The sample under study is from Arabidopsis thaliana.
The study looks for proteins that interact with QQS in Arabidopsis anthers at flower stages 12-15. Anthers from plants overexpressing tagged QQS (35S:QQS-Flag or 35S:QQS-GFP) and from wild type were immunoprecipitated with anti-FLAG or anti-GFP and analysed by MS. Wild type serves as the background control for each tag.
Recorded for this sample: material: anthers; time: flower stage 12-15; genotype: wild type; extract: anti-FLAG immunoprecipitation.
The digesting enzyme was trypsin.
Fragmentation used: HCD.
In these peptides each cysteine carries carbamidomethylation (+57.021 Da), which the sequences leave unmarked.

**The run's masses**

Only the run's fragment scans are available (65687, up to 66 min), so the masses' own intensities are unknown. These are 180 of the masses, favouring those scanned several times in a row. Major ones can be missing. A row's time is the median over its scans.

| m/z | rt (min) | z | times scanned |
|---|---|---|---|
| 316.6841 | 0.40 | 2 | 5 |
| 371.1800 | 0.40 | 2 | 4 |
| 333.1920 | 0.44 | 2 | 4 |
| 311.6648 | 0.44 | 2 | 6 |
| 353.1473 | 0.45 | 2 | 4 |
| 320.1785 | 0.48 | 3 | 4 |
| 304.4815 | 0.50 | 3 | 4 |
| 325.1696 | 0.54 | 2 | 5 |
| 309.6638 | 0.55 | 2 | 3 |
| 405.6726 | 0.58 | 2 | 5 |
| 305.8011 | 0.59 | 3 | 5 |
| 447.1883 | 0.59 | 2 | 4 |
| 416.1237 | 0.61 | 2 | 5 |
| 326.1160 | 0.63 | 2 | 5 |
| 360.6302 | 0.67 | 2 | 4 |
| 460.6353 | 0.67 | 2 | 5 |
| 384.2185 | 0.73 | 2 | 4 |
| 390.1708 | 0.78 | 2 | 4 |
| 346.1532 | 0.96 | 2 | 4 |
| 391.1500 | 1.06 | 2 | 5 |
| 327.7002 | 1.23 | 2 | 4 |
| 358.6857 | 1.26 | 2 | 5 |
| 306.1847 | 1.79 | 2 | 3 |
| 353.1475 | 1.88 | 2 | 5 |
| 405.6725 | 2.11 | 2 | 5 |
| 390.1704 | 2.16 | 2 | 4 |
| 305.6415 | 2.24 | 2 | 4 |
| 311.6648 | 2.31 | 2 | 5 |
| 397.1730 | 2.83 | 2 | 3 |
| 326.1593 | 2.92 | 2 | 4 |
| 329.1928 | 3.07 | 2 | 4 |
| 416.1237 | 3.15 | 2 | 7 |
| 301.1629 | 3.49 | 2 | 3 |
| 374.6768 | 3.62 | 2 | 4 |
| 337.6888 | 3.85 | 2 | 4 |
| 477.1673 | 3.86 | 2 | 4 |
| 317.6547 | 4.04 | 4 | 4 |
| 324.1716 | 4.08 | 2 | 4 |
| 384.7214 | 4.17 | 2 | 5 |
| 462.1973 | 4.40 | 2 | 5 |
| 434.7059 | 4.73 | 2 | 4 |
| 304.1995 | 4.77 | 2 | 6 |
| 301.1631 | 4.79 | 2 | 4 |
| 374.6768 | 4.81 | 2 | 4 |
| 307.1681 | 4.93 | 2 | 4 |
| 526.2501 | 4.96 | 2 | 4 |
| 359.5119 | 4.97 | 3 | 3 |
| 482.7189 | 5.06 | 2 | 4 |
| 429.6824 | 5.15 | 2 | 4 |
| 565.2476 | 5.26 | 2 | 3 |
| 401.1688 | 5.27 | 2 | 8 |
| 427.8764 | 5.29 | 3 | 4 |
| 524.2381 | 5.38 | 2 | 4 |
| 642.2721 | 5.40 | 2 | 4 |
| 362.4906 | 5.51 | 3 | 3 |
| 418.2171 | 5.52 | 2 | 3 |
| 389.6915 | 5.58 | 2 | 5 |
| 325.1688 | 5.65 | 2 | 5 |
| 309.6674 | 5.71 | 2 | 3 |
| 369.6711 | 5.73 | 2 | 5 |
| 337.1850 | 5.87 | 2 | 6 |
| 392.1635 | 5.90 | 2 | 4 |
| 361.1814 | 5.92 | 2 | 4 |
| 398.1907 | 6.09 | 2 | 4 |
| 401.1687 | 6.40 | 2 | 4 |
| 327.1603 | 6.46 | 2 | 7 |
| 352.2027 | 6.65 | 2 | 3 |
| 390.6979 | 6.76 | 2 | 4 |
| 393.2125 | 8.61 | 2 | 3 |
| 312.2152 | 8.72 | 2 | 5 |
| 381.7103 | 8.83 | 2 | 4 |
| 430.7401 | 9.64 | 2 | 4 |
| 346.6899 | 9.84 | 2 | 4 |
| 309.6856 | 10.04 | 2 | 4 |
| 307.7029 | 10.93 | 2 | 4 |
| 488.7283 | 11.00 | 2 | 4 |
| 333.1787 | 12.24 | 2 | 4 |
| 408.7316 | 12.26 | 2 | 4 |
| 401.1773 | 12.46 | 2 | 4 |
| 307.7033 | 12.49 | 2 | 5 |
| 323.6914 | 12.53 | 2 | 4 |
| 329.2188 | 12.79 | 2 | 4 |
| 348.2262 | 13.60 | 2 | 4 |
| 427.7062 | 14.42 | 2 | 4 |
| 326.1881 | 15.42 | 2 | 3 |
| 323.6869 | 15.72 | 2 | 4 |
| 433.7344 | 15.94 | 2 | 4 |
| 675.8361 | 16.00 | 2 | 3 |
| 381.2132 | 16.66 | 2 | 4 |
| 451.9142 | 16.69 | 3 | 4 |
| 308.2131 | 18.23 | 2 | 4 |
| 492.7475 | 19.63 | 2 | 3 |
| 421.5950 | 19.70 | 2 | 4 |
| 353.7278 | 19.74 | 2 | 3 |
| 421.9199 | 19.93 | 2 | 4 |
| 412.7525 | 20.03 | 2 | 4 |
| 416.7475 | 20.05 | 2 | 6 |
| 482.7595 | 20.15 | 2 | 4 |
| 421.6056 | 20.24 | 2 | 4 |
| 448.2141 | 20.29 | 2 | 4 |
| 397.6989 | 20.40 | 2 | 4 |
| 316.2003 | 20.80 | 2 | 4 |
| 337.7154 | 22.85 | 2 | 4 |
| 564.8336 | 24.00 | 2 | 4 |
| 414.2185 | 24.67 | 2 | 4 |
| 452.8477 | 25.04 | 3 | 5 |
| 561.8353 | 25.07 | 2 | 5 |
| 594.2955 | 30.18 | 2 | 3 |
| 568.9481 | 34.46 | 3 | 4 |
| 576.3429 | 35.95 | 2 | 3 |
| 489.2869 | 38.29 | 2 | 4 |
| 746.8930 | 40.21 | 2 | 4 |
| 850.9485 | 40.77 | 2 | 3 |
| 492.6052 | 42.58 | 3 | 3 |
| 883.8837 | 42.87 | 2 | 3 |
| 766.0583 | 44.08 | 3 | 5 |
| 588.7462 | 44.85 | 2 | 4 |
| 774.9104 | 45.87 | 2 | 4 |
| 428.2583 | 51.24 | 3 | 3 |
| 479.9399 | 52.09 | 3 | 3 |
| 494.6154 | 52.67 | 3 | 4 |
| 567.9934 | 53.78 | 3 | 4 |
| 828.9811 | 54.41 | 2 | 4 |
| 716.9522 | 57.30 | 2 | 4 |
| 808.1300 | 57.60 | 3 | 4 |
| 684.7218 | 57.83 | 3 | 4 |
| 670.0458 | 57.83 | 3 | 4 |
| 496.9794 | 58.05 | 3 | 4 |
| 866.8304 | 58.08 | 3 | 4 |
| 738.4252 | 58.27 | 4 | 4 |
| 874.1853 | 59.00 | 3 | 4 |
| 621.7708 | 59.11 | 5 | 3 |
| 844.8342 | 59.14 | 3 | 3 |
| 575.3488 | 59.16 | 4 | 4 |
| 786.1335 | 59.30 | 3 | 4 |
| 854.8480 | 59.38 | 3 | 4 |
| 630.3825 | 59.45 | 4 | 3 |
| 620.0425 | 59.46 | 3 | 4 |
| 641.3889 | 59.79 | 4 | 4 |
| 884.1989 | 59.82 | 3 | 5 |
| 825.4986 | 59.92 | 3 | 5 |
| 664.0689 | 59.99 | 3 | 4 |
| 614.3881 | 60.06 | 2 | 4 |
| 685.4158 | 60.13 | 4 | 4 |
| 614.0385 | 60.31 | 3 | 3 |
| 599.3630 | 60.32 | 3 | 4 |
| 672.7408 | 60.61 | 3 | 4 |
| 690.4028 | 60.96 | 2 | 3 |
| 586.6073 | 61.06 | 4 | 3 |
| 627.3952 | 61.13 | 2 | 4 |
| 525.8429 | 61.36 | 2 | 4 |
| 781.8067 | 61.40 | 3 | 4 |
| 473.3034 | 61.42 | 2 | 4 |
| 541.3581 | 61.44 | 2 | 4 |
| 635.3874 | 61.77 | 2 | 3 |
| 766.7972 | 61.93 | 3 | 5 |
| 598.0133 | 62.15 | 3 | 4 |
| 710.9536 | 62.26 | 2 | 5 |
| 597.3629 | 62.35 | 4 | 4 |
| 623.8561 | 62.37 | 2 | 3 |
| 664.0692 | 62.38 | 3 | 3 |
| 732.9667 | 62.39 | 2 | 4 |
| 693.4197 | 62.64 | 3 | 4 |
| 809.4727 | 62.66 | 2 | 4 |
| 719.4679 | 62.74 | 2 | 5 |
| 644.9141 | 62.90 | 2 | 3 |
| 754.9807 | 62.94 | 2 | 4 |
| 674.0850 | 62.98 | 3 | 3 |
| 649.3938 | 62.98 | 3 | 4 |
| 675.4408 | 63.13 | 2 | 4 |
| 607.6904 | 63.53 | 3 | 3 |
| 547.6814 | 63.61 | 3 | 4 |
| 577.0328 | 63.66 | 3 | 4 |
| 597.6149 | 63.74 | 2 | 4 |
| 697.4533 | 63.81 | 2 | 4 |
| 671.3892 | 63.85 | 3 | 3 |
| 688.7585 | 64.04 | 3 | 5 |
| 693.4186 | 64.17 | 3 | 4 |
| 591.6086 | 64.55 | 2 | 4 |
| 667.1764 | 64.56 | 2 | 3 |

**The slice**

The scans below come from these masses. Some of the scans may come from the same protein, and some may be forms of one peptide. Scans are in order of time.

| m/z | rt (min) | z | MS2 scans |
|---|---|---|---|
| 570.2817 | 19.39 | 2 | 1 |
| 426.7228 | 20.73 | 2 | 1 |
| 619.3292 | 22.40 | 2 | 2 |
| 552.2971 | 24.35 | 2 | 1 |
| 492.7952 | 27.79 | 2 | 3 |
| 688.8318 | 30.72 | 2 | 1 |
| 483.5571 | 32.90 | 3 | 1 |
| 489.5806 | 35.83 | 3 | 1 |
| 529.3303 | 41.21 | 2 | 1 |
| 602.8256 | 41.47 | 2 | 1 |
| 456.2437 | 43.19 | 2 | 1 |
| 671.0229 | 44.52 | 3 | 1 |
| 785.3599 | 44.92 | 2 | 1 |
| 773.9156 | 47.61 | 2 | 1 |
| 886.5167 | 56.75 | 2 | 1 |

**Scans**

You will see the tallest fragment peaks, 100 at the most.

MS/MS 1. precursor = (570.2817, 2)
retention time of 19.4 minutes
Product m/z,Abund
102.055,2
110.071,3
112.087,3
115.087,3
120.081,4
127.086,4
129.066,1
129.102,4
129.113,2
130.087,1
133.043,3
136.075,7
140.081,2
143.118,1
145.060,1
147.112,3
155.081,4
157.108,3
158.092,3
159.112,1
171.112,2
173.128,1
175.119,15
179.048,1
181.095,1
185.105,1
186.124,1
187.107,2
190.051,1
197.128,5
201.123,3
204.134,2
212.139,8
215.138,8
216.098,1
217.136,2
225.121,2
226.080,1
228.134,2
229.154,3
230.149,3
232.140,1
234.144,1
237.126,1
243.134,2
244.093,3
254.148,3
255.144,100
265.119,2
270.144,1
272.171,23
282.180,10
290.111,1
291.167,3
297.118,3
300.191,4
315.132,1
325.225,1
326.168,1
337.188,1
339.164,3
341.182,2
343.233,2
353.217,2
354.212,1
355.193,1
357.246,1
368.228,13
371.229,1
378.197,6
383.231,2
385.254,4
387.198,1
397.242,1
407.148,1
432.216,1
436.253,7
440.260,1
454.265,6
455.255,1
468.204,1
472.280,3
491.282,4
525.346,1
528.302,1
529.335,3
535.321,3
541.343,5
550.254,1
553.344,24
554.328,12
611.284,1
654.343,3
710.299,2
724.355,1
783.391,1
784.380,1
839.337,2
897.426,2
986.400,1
What each peak is:
m/z 147.112: y1 +K
m/z 204.134: y2 +G
m/z 291.167: y3 +S
m/z 378.197: y4 +S
m/z 491.282: y5 +L
m/z 654.343: y6 +Y
m/z 783.391: y7 +E
m/z 897.426: y8 +N
m/z 243.134: b2 +EL
m/z 129.102: y1-H2O
m/z 130.087: y1-NH3
m/z 186.124: y2-H2O
m/z 187.107: y2-NH3
m/z 225.121: b2-H2O
m/z 339.164: b3-H2O
m/z 468.204: b4-H2O
m/z 102.055: a1
m/z 215.138: a2
m/z 136.075: Y immonium
Best candidate: ELNEYLSSGK, probability 0.90
Source protein: Chaperone protein ClpB3, chloroplastic (CLPB3, Q9LF37)

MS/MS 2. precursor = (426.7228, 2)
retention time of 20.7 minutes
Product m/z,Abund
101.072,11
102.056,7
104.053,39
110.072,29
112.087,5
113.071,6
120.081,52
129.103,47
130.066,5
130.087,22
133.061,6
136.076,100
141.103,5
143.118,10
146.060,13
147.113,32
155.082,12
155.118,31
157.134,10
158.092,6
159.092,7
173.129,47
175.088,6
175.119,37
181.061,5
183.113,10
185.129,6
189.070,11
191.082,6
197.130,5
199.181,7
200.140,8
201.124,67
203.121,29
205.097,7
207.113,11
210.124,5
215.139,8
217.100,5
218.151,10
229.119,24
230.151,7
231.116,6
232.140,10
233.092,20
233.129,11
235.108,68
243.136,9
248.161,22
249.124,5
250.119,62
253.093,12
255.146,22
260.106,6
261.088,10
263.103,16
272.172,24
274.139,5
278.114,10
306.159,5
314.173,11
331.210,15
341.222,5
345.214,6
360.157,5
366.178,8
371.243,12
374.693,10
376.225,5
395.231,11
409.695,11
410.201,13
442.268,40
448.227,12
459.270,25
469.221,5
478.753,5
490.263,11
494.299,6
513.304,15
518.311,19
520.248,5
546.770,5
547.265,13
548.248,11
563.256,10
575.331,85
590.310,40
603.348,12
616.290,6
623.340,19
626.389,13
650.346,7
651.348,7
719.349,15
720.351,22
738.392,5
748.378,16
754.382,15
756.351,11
What each peak is:
m/z 175.119: y1 +R
m/z 272.172: y2 +P
m/z 371.243: y3 +V
m/z 518.311: y4 +F
m/z 575.331: y5 +G
m/z 738.392: y6 +Y
m/z 278.114: b2 +NY
m/z 158.092: y1-NH3
m/z 255.146: y2-NH3
m/z 260.106: b2-H2O
m/z 261.088: b2-NH3
m/z 250.119: a2
m/z 112.087: R-NH3 immonium
m/z 120.081: F immonium
m/z 136.076: Y immonium
Best candidate: NYGFVPR, probability 0.99
Source protein: Soluble inorganic pyrophosphatase 5 (PPA5, O82597) (or a close relative)

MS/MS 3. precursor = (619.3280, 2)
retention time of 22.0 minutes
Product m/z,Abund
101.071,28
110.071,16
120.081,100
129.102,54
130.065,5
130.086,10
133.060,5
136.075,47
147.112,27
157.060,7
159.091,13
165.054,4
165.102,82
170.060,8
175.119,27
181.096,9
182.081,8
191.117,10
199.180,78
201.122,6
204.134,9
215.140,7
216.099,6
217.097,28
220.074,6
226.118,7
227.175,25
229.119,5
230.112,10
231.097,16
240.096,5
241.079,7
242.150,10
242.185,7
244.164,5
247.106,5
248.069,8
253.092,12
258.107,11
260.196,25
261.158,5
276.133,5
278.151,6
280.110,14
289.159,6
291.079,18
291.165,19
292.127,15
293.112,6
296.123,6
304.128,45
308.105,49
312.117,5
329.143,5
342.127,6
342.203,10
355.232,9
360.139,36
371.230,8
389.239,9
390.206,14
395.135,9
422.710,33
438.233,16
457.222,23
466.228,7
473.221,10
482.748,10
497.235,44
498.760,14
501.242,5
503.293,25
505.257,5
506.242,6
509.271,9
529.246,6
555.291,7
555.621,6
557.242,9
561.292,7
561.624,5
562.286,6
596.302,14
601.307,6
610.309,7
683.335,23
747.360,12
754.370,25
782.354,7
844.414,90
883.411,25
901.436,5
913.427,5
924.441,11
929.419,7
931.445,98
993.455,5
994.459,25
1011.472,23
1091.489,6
What each peak is:
m/z 147.112: y1 +K
m/z 204.134: y2 +G
m/z 291.165: y3 +S
m/z 438.233: y4 +F
m/z 509.271: y5 +A
m/z 596.302: y6 +S
m/z 683.335: y7 +S
m/z 754.370: y8 +A
m/z 883.411: y9 +E
m/z 1011.472: y10 +Q
m/z 506.242: y10^2
m/z 227.175: b2 +LI
m/z 355.232: b3 +Q
m/z 129.102: y1-H2O
m/z 130.086: y1-NH3
m/z 993.455: y10-H2O
m/z 497.235: y10-H2O^2
m/z 199.180: a2
m/z 292.127: internal FSG
m/z 329.143: internal QEA
m/z 101.071: Q immonium
m/z 120.081: F immonium
Best candidate: LIQEASSAFSGK, probability 0.99
Source protein: Tropinone reductase homolog At5g06060 (At5g06060, Q9LHT0)
Apparently also in the isolation window: FCSPEDLTNR (2+, m/z 619.78): y1 175.119, y2 289.159, b2 308.105, y3 390.206, b3 395.135, y4 503.293, y6 747.360, y7 844.414, y8 931.445

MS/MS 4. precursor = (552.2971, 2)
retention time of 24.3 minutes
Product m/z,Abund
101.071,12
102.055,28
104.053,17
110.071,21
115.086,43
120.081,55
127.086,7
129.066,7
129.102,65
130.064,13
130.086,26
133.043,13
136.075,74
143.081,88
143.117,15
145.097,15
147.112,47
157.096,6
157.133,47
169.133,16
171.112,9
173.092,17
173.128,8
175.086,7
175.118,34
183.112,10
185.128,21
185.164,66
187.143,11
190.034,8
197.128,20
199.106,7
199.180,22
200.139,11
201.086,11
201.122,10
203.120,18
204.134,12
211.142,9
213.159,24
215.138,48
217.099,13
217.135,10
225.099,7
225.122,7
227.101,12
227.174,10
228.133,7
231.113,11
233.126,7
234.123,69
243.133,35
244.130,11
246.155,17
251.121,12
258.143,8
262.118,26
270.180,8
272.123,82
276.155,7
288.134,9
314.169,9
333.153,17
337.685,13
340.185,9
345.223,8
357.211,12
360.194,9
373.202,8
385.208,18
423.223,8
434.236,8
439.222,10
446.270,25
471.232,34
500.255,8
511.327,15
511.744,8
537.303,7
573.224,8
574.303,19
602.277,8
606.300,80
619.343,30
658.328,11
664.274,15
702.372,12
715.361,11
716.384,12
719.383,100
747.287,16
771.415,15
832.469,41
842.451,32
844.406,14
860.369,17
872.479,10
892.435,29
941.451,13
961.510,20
What each peak is:
m/z 175.118: y1 +R
m/z 246.155: y2 +A
m/z 345.223: y3 +V
m/z 446.270: y4 +T
m/z 606.300: y5 +C
m/z 719.383: y6 +L
m/z 360.194: y6^2
m/z 832.469: y7 +I
m/z 961.510: y8 +E
m/z 143.081: b2 +AA
m/z 272.123: b3 +E
m/z 385.208: b4 +I
m/z 115.086: a2
m/z 244.130: a3
m/z 357.211: a4
m/z 314.169: internal AEI
m/z 102.055: E immonium
m/z 133.043: C(cam) immonium
Best candidate: AAEILCTVAR, probability 0.99
Source protein: SIT4 phosphatase-associated family protein (At1g30470, F4I6B2)

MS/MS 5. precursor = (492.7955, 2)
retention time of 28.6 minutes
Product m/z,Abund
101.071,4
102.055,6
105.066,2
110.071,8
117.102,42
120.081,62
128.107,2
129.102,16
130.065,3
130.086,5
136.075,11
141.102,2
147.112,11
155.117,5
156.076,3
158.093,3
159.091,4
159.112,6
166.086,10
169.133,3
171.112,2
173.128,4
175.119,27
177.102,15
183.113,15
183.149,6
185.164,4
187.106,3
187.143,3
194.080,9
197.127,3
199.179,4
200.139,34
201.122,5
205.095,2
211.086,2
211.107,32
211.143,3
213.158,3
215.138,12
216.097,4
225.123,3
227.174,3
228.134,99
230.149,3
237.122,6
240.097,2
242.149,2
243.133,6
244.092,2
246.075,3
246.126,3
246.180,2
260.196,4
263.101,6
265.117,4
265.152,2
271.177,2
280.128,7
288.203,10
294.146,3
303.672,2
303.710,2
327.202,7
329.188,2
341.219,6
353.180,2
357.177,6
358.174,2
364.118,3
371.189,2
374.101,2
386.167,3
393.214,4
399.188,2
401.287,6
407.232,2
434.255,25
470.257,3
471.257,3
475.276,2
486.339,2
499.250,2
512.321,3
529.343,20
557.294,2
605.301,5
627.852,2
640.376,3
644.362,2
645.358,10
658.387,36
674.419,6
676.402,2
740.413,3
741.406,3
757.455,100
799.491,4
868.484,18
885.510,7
What each peak is:
m/z 175.119: y1 +R
m/z 288.203: y2 +I
m/z 401.287: y3 +L
m/z 529.343: y4 +Q
m/z 658.387: y5 +E
m/z 757.455: y6 +V
m/z 885.510: y7 +Q
m/z 228.134: b2 +VQ
m/z 327.202: b3 +V
m/z 158.093: y1-NH3
m/z 271.177: y2-NH3
m/z 512.321: y4-NH3
m/z 640.376: y5-H2O
m/z 868.484: y7-NH3
m/z 434.255: y7-H2O^2
m/z 211.107: b2-NH3
m/z 200.139: a2
m/z 199.179: internal LI-CO
m/z 227.174: internal LI
m/z 242.149: internal QL
m/z 353.180: internal EQL-H2O
m/z 357.177: internal QVE
m/z 371.189: internal EQL
m/z 470.257: internal VEQL
m/z 101.071: Q immonium
m/z 102.055: E immonium
Best candidate: VQVEQLIR, probability 0.99
Source protein: SIT4 phosphatase-associated family protein (At1g30470, F4I6B2)

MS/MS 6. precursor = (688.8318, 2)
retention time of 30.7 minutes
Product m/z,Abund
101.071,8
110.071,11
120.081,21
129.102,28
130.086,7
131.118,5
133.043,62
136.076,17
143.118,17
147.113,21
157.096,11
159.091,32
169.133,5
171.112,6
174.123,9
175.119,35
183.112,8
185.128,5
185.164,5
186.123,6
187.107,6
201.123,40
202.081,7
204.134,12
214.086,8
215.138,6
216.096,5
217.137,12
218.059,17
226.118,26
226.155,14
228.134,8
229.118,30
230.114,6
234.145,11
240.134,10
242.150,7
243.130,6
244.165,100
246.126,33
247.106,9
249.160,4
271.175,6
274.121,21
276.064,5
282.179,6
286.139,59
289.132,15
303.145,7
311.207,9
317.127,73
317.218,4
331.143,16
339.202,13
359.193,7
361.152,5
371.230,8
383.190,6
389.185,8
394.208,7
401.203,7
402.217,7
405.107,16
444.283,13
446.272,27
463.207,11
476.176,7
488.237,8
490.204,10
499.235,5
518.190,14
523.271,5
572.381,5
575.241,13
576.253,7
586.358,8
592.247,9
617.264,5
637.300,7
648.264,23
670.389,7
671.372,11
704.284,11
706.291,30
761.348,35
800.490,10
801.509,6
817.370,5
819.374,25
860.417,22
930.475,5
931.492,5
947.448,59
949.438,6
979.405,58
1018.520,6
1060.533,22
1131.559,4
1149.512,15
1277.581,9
What each peak is:
m/z 147.113: y1 +K
m/z 244.165: y2 +P
m/z 359.193: y3 +D
m/z 488.237: y4 +E
m/z 648.264: y5 +C
m/z 761.348: y6 +L
m/z 860.417: y7 +V
m/z 947.448: y8 +S
m/z 1060.533: y9 +L
m/z 1277.581: y11 +GC
m/z 157.096: b2 +VG
m/z 317.127: b3 +C
m/z 130.086: y1-NH3
m/z 226.155: y2-H2O
m/z 499.235: b5-H2O
m/z 129.102: a2
m/z 289.132: a3
m/z 331.143: internal GCL
m/z 361.152: internal CLS
m/z 405.107: internal CED
m/z 518.190: internal LCED
m/z 133.043: C(cam) immonium
Best candidate: VGCLSVLCEDPK, probability 0.99
Source protein: Aspartate aminotransferase, mitochondrial (ASP1, P46643)

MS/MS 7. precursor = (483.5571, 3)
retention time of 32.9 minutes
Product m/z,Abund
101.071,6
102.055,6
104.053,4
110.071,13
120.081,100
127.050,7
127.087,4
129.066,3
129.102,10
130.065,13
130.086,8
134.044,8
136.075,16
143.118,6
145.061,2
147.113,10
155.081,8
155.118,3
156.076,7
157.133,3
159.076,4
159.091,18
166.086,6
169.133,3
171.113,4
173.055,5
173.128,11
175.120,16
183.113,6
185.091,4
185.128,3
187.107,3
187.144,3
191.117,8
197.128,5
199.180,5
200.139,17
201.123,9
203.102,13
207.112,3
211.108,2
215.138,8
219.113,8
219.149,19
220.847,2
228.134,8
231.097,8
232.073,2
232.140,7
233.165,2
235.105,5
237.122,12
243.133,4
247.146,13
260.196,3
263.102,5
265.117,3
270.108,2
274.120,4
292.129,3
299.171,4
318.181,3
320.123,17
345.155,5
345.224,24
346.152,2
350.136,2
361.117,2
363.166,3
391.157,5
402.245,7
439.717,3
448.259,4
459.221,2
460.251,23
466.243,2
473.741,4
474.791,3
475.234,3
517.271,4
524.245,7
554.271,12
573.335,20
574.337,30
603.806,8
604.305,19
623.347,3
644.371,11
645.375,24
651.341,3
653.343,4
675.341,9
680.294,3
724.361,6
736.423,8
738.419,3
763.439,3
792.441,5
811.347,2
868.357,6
What each peak is:
m/z 175.120: y1 +R
m/z 402.245: y3 +NI
m/z 517.271: y4 +D
m/z 604.305: y5 +S
m/z 675.341: y6 +A
m/z 228.134: b2 +NL
m/z 299.171: b3 +A
m/z 211.108: b2-NH3
m/z 200.139: a2
m/z 102.055: E immonium
m/z 159.091: W immonium
Best candidate: NLACEWASDNIR, probability 0.90
Source protein: Tropinone reductase homolog At5g06060 (At5g06060, Q9LHT0) (or a close relative)

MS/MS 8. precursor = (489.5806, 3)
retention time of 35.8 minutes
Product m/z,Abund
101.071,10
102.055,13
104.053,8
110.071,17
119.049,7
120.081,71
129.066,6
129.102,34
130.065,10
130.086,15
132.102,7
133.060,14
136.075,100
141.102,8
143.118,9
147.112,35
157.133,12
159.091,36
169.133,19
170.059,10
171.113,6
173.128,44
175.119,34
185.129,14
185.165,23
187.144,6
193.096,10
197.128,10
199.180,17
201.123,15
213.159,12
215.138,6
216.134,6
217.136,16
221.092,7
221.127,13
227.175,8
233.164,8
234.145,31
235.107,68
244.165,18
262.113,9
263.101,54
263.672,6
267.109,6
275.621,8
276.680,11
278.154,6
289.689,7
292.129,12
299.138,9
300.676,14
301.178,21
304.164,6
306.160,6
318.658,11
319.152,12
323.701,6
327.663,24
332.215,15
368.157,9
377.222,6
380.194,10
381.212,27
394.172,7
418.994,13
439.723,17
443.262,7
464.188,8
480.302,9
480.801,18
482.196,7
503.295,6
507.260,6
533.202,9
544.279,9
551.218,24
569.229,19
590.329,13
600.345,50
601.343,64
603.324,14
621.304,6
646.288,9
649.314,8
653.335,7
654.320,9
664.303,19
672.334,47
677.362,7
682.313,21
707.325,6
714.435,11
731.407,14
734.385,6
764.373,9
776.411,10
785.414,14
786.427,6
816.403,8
What each peak is:
m/z 147.112: y1 +K
m/z 234.145: y2 +S
m/z 381.212: y3 +F
m/z 544.279: y4 +Y
m/z 672.334: y6 +AG
m/z 785.414: y7 +L
m/z 368.157: b3 +ETH
m/z 482.196: b4 +N
m/z 569.229: b5 +S
m/z 682.313: b6 +L
m/z 129.102: y1-H2O
m/z 130.086: y1-NH3
m/z 216.134: y2-H2O
m/z 654.320: y6-H2O
m/z 327.663: y6-H2O^2
m/z 464.188: b4-H2O
m/z 551.218: b5-H2O
m/z 664.303: b6-H2O
m/z 102.055: a1
m/z 292.129: internal AGY
m/z 110.071: H immonium
m/z 120.081: F immonium
m/z 136.075: Y immonium
Best candidate: ETHNSLLAGYFSK, probability 0.99
Source protein: SIT4 phosphatase-associated family protein (At1g30470, F4I6B2)

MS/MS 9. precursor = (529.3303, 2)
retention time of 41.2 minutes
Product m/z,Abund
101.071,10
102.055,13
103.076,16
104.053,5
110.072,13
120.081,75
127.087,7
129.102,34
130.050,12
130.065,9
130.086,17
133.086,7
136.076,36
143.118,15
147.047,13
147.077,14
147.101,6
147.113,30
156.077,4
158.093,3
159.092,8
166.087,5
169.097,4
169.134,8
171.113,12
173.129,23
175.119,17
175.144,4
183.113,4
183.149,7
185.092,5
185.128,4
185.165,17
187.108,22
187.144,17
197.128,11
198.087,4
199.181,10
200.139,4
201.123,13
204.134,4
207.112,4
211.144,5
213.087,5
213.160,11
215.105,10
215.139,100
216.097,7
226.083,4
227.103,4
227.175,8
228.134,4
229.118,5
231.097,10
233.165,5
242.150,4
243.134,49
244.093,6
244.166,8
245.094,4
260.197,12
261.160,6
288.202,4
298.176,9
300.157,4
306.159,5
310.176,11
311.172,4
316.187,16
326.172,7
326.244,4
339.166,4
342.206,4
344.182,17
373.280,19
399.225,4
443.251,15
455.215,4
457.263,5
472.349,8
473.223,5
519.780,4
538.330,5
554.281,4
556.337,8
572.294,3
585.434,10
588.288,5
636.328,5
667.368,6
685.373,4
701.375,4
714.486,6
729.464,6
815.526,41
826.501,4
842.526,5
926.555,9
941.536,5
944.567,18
What each peak is:
m/z 147.113: y1 +K
m/z 260.197: y2 +L
m/z 373.280: y3 +L
m/z 472.349: y4 +V
m/z 585.434: y5 +L
m/z 815.526: y7 +TE
m/z 944.567: y8 +E
m/z 243.134: b2 +IE
m/z 344.182: b3 +T
m/z 473.223: b4 +E
m/z 685.373: b6 +LV
m/z 129.102: y1-H2O
m/z 130.086: y1-NH3
m/z 926.555: y8-H2O
m/z 326.172: b3-H2O
m/z 455.215: b4-H2O
m/z 667.368: b6-H2O
m/z 215.139: a2
m/z 316.187: a3
m/z 326.244: internal LVL
m/z 443.251: internal TELV
m/z 102.055: E immonium
Best candidate: IETELVLLK, probability 0.99
Source protein: Chaperone protein ClpB3, chloroplastic (CLPB3, Q9LF37)

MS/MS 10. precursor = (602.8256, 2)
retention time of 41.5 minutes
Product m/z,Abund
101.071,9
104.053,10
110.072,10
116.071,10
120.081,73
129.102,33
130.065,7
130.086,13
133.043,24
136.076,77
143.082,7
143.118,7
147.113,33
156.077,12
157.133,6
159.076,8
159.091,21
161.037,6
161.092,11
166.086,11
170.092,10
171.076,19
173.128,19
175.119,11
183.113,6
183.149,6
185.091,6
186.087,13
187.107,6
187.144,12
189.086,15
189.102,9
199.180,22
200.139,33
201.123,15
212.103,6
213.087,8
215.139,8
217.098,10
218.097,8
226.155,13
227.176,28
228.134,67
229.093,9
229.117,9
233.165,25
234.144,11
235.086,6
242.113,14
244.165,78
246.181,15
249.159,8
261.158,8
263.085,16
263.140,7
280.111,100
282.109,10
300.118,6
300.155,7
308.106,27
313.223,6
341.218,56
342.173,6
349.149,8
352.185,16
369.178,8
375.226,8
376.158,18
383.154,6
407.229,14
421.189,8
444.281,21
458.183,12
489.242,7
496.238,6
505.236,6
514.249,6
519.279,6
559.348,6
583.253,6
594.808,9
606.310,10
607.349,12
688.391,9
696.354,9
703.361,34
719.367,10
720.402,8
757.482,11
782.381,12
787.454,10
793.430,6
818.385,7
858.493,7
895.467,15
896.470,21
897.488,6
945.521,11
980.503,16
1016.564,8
What each peak is:
m/z 147.113: y1 +K
m/z 375.226: y3 +LD
m/z 559.348: y5 +AI
m/z 688.391: y6 +E
m/z 787.454: y7 +V
m/z 858.493: y8 +A
m/z 945.521: y9 +S
m/z 1016.564: y10 +A
m/z 189.086: b2 +ST
m/z 129.102: y1-H2O
m/z 130.086: y1-NH3
m/z 171.076: b2-H2O
m/z 242.113: b3-H2O
m/z 161.092: a2
Best candidate: STASAVEAILDK, probability 0.90
Source protein: SIT4 phosphatase-associated family protein (At1g30470, F4I6B2)

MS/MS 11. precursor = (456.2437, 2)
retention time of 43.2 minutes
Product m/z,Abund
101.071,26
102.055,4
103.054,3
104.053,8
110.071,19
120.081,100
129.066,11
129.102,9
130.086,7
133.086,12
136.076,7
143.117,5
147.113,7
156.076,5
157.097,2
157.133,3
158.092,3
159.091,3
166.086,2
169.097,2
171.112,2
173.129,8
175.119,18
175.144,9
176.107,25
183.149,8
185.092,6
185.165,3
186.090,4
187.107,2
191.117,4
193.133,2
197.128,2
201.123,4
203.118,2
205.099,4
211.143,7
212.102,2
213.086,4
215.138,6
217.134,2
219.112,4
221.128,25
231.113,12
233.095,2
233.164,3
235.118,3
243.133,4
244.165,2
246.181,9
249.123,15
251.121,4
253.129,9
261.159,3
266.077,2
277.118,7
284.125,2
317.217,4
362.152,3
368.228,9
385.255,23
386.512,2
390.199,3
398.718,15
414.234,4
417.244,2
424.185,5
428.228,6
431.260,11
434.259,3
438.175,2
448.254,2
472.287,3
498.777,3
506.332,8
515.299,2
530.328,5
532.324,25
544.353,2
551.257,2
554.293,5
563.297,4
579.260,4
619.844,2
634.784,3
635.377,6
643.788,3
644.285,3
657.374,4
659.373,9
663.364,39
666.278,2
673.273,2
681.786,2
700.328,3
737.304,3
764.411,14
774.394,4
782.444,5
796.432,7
What each peak is:
m/z 175.119: y1 +R
m/z 385.255: y3 +PI
m/z 532.324: y4 +F
m/z 663.364: y5 +M
m/z 764.411: y6 +T
m/z 249.123: b2 +FT
m/z 158.092: y1-NH3
m/z 368.228: y3-NH3
m/z 515.299: y4-NH3
m/z 231.113: b2-H2O
m/z 362.152: b3-H2O
m/z 221.128: a2
m/z 183.149: internal PI-CO
m/z 205.099: internal TM-CO
m/z 211.143: internal PI
m/z 233.095: internal TM
m/z 104.053: M immonium
m/z 120.081: F immonium
Best candidate: FTMFPIR, probability 0.99
Source protein: Ribonucleoside-diphosphate reductase small chain A (RNR2A, P50651)

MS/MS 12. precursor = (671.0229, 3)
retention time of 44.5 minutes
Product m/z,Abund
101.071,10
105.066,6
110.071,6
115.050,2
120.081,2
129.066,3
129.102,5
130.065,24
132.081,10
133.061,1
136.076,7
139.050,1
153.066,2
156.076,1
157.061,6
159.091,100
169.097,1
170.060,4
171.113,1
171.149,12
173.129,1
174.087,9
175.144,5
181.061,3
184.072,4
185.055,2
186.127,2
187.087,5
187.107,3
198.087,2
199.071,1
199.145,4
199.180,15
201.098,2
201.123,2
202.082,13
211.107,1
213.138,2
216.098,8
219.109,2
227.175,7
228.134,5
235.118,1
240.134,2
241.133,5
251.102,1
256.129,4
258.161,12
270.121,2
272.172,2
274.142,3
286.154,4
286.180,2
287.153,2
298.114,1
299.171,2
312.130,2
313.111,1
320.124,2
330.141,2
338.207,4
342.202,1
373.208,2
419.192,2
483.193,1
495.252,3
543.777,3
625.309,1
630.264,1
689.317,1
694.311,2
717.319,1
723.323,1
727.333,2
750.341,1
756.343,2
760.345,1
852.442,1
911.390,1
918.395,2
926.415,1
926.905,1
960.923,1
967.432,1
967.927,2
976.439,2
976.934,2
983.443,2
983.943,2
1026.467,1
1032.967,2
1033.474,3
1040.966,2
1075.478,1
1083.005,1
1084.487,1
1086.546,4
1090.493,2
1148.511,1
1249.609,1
What each peak is:
m/z 272.172: y2 +PR
m/z 852.442: y7
m/z 495.252: y8^2 +H
m/z 1086.546: y9 +P
m/z 543.777: y9^2
m/z 1249.609: y10 +Y
m/z 625.309: y10^2
m/z 227.175: b2 +IL
m/z 199.180: a2
m/z 110.071: H immonium
m/z 120.081: F immonium
m/z 136.076: Y immonium
Best candidate: ILYSSVVYPHNYGFVPR, probability 0.90
Source protein: Soluble inorganic pyrophosphatase 5 (PPA5, O82597) (or a close relative)

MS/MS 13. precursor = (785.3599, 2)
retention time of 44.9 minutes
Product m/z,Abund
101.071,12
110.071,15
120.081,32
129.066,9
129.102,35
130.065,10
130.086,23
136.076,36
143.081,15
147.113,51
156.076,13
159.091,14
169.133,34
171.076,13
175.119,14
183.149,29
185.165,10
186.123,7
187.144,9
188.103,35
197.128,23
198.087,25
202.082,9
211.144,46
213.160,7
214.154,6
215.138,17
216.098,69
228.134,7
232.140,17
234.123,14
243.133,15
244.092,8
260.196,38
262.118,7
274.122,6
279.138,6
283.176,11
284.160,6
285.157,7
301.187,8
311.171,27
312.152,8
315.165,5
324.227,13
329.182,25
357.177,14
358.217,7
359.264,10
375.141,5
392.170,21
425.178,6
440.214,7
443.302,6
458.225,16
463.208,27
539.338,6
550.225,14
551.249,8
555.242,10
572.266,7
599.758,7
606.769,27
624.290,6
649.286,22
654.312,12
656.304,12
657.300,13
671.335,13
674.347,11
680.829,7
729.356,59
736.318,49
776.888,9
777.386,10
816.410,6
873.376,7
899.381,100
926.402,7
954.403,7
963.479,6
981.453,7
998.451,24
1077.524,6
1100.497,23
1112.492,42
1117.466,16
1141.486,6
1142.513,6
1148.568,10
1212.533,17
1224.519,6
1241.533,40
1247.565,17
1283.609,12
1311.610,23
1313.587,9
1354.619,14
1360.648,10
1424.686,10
What each peak is:
m/z 175.119: y1 +R
m/z 232.140: y2 +G
m/z 392.170: y3 +C
m/z 463.208: y4 +A
m/z 649.286: y5 +W
m/z 736.318: y6 +S
m/z 899.381: y7 +Y
m/z 998.451: y8 +V
m/z 1112.492: y9 +N
m/z 1241.533: y10 +E
m/z 1354.619: y11 +L
m/z 216.098: b2 +NT
m/z 329.182: b3 +L
m/z 458.225: b4 +E
m/z 572.266: b5 +N
m/z 671.335: b6 +V
m/z 375.141: y3-NH3
m/z 1224.519: y10-NH3
m/z 198.087: b2-H2O
m/z 311.171: b3-H2O
m/z 312.152: b3-NH3
m/z 440.214: b4-H2O
m/z 555.242: b5-NH3
m/z 654.312: b6-NH3
m/z 188.103: a2
m/z 301.187: a3
m/z 187.144: internal TL-CO
m/z 197.128: internal TL-H2O
m/z 215.138: internal TL
m/z 243.133: internal LE
m/z 244.092: internal EN
m/z 357.177: internal LEN
m/z 136.076: Y immonium
m/z 159.091: W immonium
Best candidate: NTLENVYSWACGR, probability 0.99
Source protein: SIT4 phosphatase-associated family protein (At1g30470, F4I6B2)

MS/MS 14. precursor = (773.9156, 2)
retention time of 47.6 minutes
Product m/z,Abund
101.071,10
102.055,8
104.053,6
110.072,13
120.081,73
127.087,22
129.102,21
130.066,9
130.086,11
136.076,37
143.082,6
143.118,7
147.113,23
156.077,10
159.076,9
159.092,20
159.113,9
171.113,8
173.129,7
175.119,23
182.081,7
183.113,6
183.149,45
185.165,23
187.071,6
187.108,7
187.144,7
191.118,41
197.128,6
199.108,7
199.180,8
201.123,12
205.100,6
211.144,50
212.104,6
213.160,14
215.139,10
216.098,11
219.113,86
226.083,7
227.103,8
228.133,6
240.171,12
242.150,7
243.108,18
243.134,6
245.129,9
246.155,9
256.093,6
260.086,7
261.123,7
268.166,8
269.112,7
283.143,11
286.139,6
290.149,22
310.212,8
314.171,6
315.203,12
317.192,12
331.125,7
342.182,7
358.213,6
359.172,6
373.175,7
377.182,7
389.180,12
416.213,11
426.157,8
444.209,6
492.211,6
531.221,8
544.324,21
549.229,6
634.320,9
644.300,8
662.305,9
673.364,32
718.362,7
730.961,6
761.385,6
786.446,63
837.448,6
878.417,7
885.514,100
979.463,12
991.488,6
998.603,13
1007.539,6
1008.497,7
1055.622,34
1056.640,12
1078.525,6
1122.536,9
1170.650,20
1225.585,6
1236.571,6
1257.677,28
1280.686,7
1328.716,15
What each peak is:
m/z 175.119: y1 +R
m/z 246.155: y2 +A
m/z 317.192: y3 +A
m/z 544.324: y5 +NL
m/z 673.364: y6 +E
m/z 786.446: y7 +L
m/z 885.514: y8 +V
m/z 998.603: y9 +I
m/z 1055.622: y10 +G
m/z 1170.650: y11 +D
m/z 1257.677: y12 +S
m/z 1328.716: y13 +A
m/z 219.113: b2 +FA
m/z 290.149: b3 +A
m/z 377.182: b4 +S
m/z 492.211: b5 +D
m/z 549.229: b6 +G
m/z 662.305: b7 +I
m/z 761.385: b8 +V
m/z 359.172: b4-H2O
m/z 531.221: b6-H2O
m/z 644.300: b7-H2O
m/z 191.118: a2
m/z 634.320: a7
m/z 143.082: internal AA
m/z 143.118: internal GI-CO
m/z 159.076: internal AS
m/z 171.113: internal GI
m/z 185.165: internal IV-CO
m/z 213.160: internal IV
m/z 215.139: internal LE-CO
m/z 228.133: internal NL
m/z 243.134: internal LE
m/z 260.086: internal SDG
m/z 286.139: internal DGI
m/z 331.125: internal ASDG
m/z 102.055: E immonium
m/z 120.081: F immonium
Best candidate: FAASDGIVLENLAAR, probability 0.99
Source protein: Ribonucleoside-diphosphate reductase small chain A (RNR2A, P50651)

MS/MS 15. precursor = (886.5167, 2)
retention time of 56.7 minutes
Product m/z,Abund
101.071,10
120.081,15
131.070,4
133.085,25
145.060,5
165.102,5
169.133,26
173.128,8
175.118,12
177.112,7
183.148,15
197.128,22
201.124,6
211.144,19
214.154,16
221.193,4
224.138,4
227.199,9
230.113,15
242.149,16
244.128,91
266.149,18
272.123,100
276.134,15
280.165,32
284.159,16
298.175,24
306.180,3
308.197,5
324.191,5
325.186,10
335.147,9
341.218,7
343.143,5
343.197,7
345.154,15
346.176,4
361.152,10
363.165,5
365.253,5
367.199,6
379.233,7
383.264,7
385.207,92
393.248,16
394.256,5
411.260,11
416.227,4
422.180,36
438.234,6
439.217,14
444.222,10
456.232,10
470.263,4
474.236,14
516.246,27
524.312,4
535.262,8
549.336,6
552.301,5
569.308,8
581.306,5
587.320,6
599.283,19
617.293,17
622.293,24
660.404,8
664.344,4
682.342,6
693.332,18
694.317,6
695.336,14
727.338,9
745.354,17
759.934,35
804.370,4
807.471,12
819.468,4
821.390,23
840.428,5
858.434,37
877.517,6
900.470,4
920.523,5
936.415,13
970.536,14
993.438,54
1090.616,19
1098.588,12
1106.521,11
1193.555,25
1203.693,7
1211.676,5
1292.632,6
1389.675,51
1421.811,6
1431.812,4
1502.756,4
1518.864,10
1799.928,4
What each peak is:
m/z 819.468: y7
m/z 920.523: y8 +T
m/z 1090.616: y10 +GI
m/z 1203.693: y11 +I
m/z 1431.812: y13 +DL
m/z 242.149: b2 +QL
m/z 341.218: b3 +V
m/z 224.138: b2-H2O
m/z 324.191: b3-NH3
m/z 438.234: b4-H2O
m/z 439.217: b4-NH3
m/z 552.301: b5-NH3
m/z 101.071: a1
m/z 214.154: a2
m/z 877.517: p-H2O^2
Best candidate: QLVDLIGITSIMEVLK, probability 0.90
Source protein: SIT4 phosphatase-associated family protein (At1g30470, F4I6B2)

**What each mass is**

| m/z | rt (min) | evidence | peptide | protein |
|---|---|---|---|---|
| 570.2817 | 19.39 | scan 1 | ELNEYLSSGK | CLPB3 |
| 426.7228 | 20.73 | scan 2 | NYGFVPR | PPA5 (or a close relative) |
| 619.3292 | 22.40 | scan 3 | LIQEASSAFSGK | At5g06060 |
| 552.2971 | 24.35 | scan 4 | AAEILCTVAR | SIT4 phosphatase-associated family protein (F4I6B2) |
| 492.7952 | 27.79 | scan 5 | VQVEQLIR | SIT4 phosphatase-associated family protein (F4I6B2) |
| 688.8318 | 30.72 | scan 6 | VGCLSVLCEDPK | ASP1 |
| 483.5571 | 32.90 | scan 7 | NLACEWASDNIR | At5g06060 (or a close relative) |
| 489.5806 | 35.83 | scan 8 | ETHNSLLAGYFSK | SIT4 phosphatase-associated family protein (F4I6B2) |
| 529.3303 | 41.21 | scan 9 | IETELVLLK | CLPB3 |
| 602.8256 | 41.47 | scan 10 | STASAVEAILDK | SIT4 phosphatase-associated family protein (F4I6B2) |
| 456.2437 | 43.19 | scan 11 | FTMFPIR | RNR2A |
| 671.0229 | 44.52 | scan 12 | ILYSSVVYPHNYGFVPR | PPA5 (or a close relative) |
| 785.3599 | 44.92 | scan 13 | NTLENVYSWACGR | SIT4 phosphatase-associated family protein (F4I6B2) |
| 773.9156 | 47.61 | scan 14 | FAASDGIVLENLAAR | RNR2A |
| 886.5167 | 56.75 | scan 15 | QLVDLIGITSIMEVLK | SIT4 phosphatase-associated family protein (F4I6B2) |

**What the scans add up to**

- Scans 1 and 9: 2 peptides of Chaperone protein ClpB3, chloroplastic (CLPB3, Q9LF37). These scans cover residues 520-528 and 595-604 of its 968 residues.
- Scans 2 and 12: 2 peptides of Soluble inorganic pyrophosphatase 5 (PPA5, O82597). These scans cover residues 81-97 of its 216 residues. Each could also come from a close relative.
- Scans 3 and 7: 2 peptides of Tropinone reductase homolog At5g06060 (At5g06060, Q9LHT0). These scans cover residues 78-89 and 174-185 of its 264 residues. 1 of the peptides could also come from a close relative.
- Scans 4, 5, 8, 10, 13 and 15: 6 peptides of SIT4 phosphatase-associated family protein (At1g30470, F4I6B2). These scans cover residues 9-20, 53-60, 115-127, 153-168, 213-222 and 486-498 of its 811 residues.
- Scans 11 and 14: 2 peptides of Ribonucleoside-diphosphate reductase small chain A (RNR2A, P50651). These scans cover residues 29-35 and 83-97 of its 341 residues.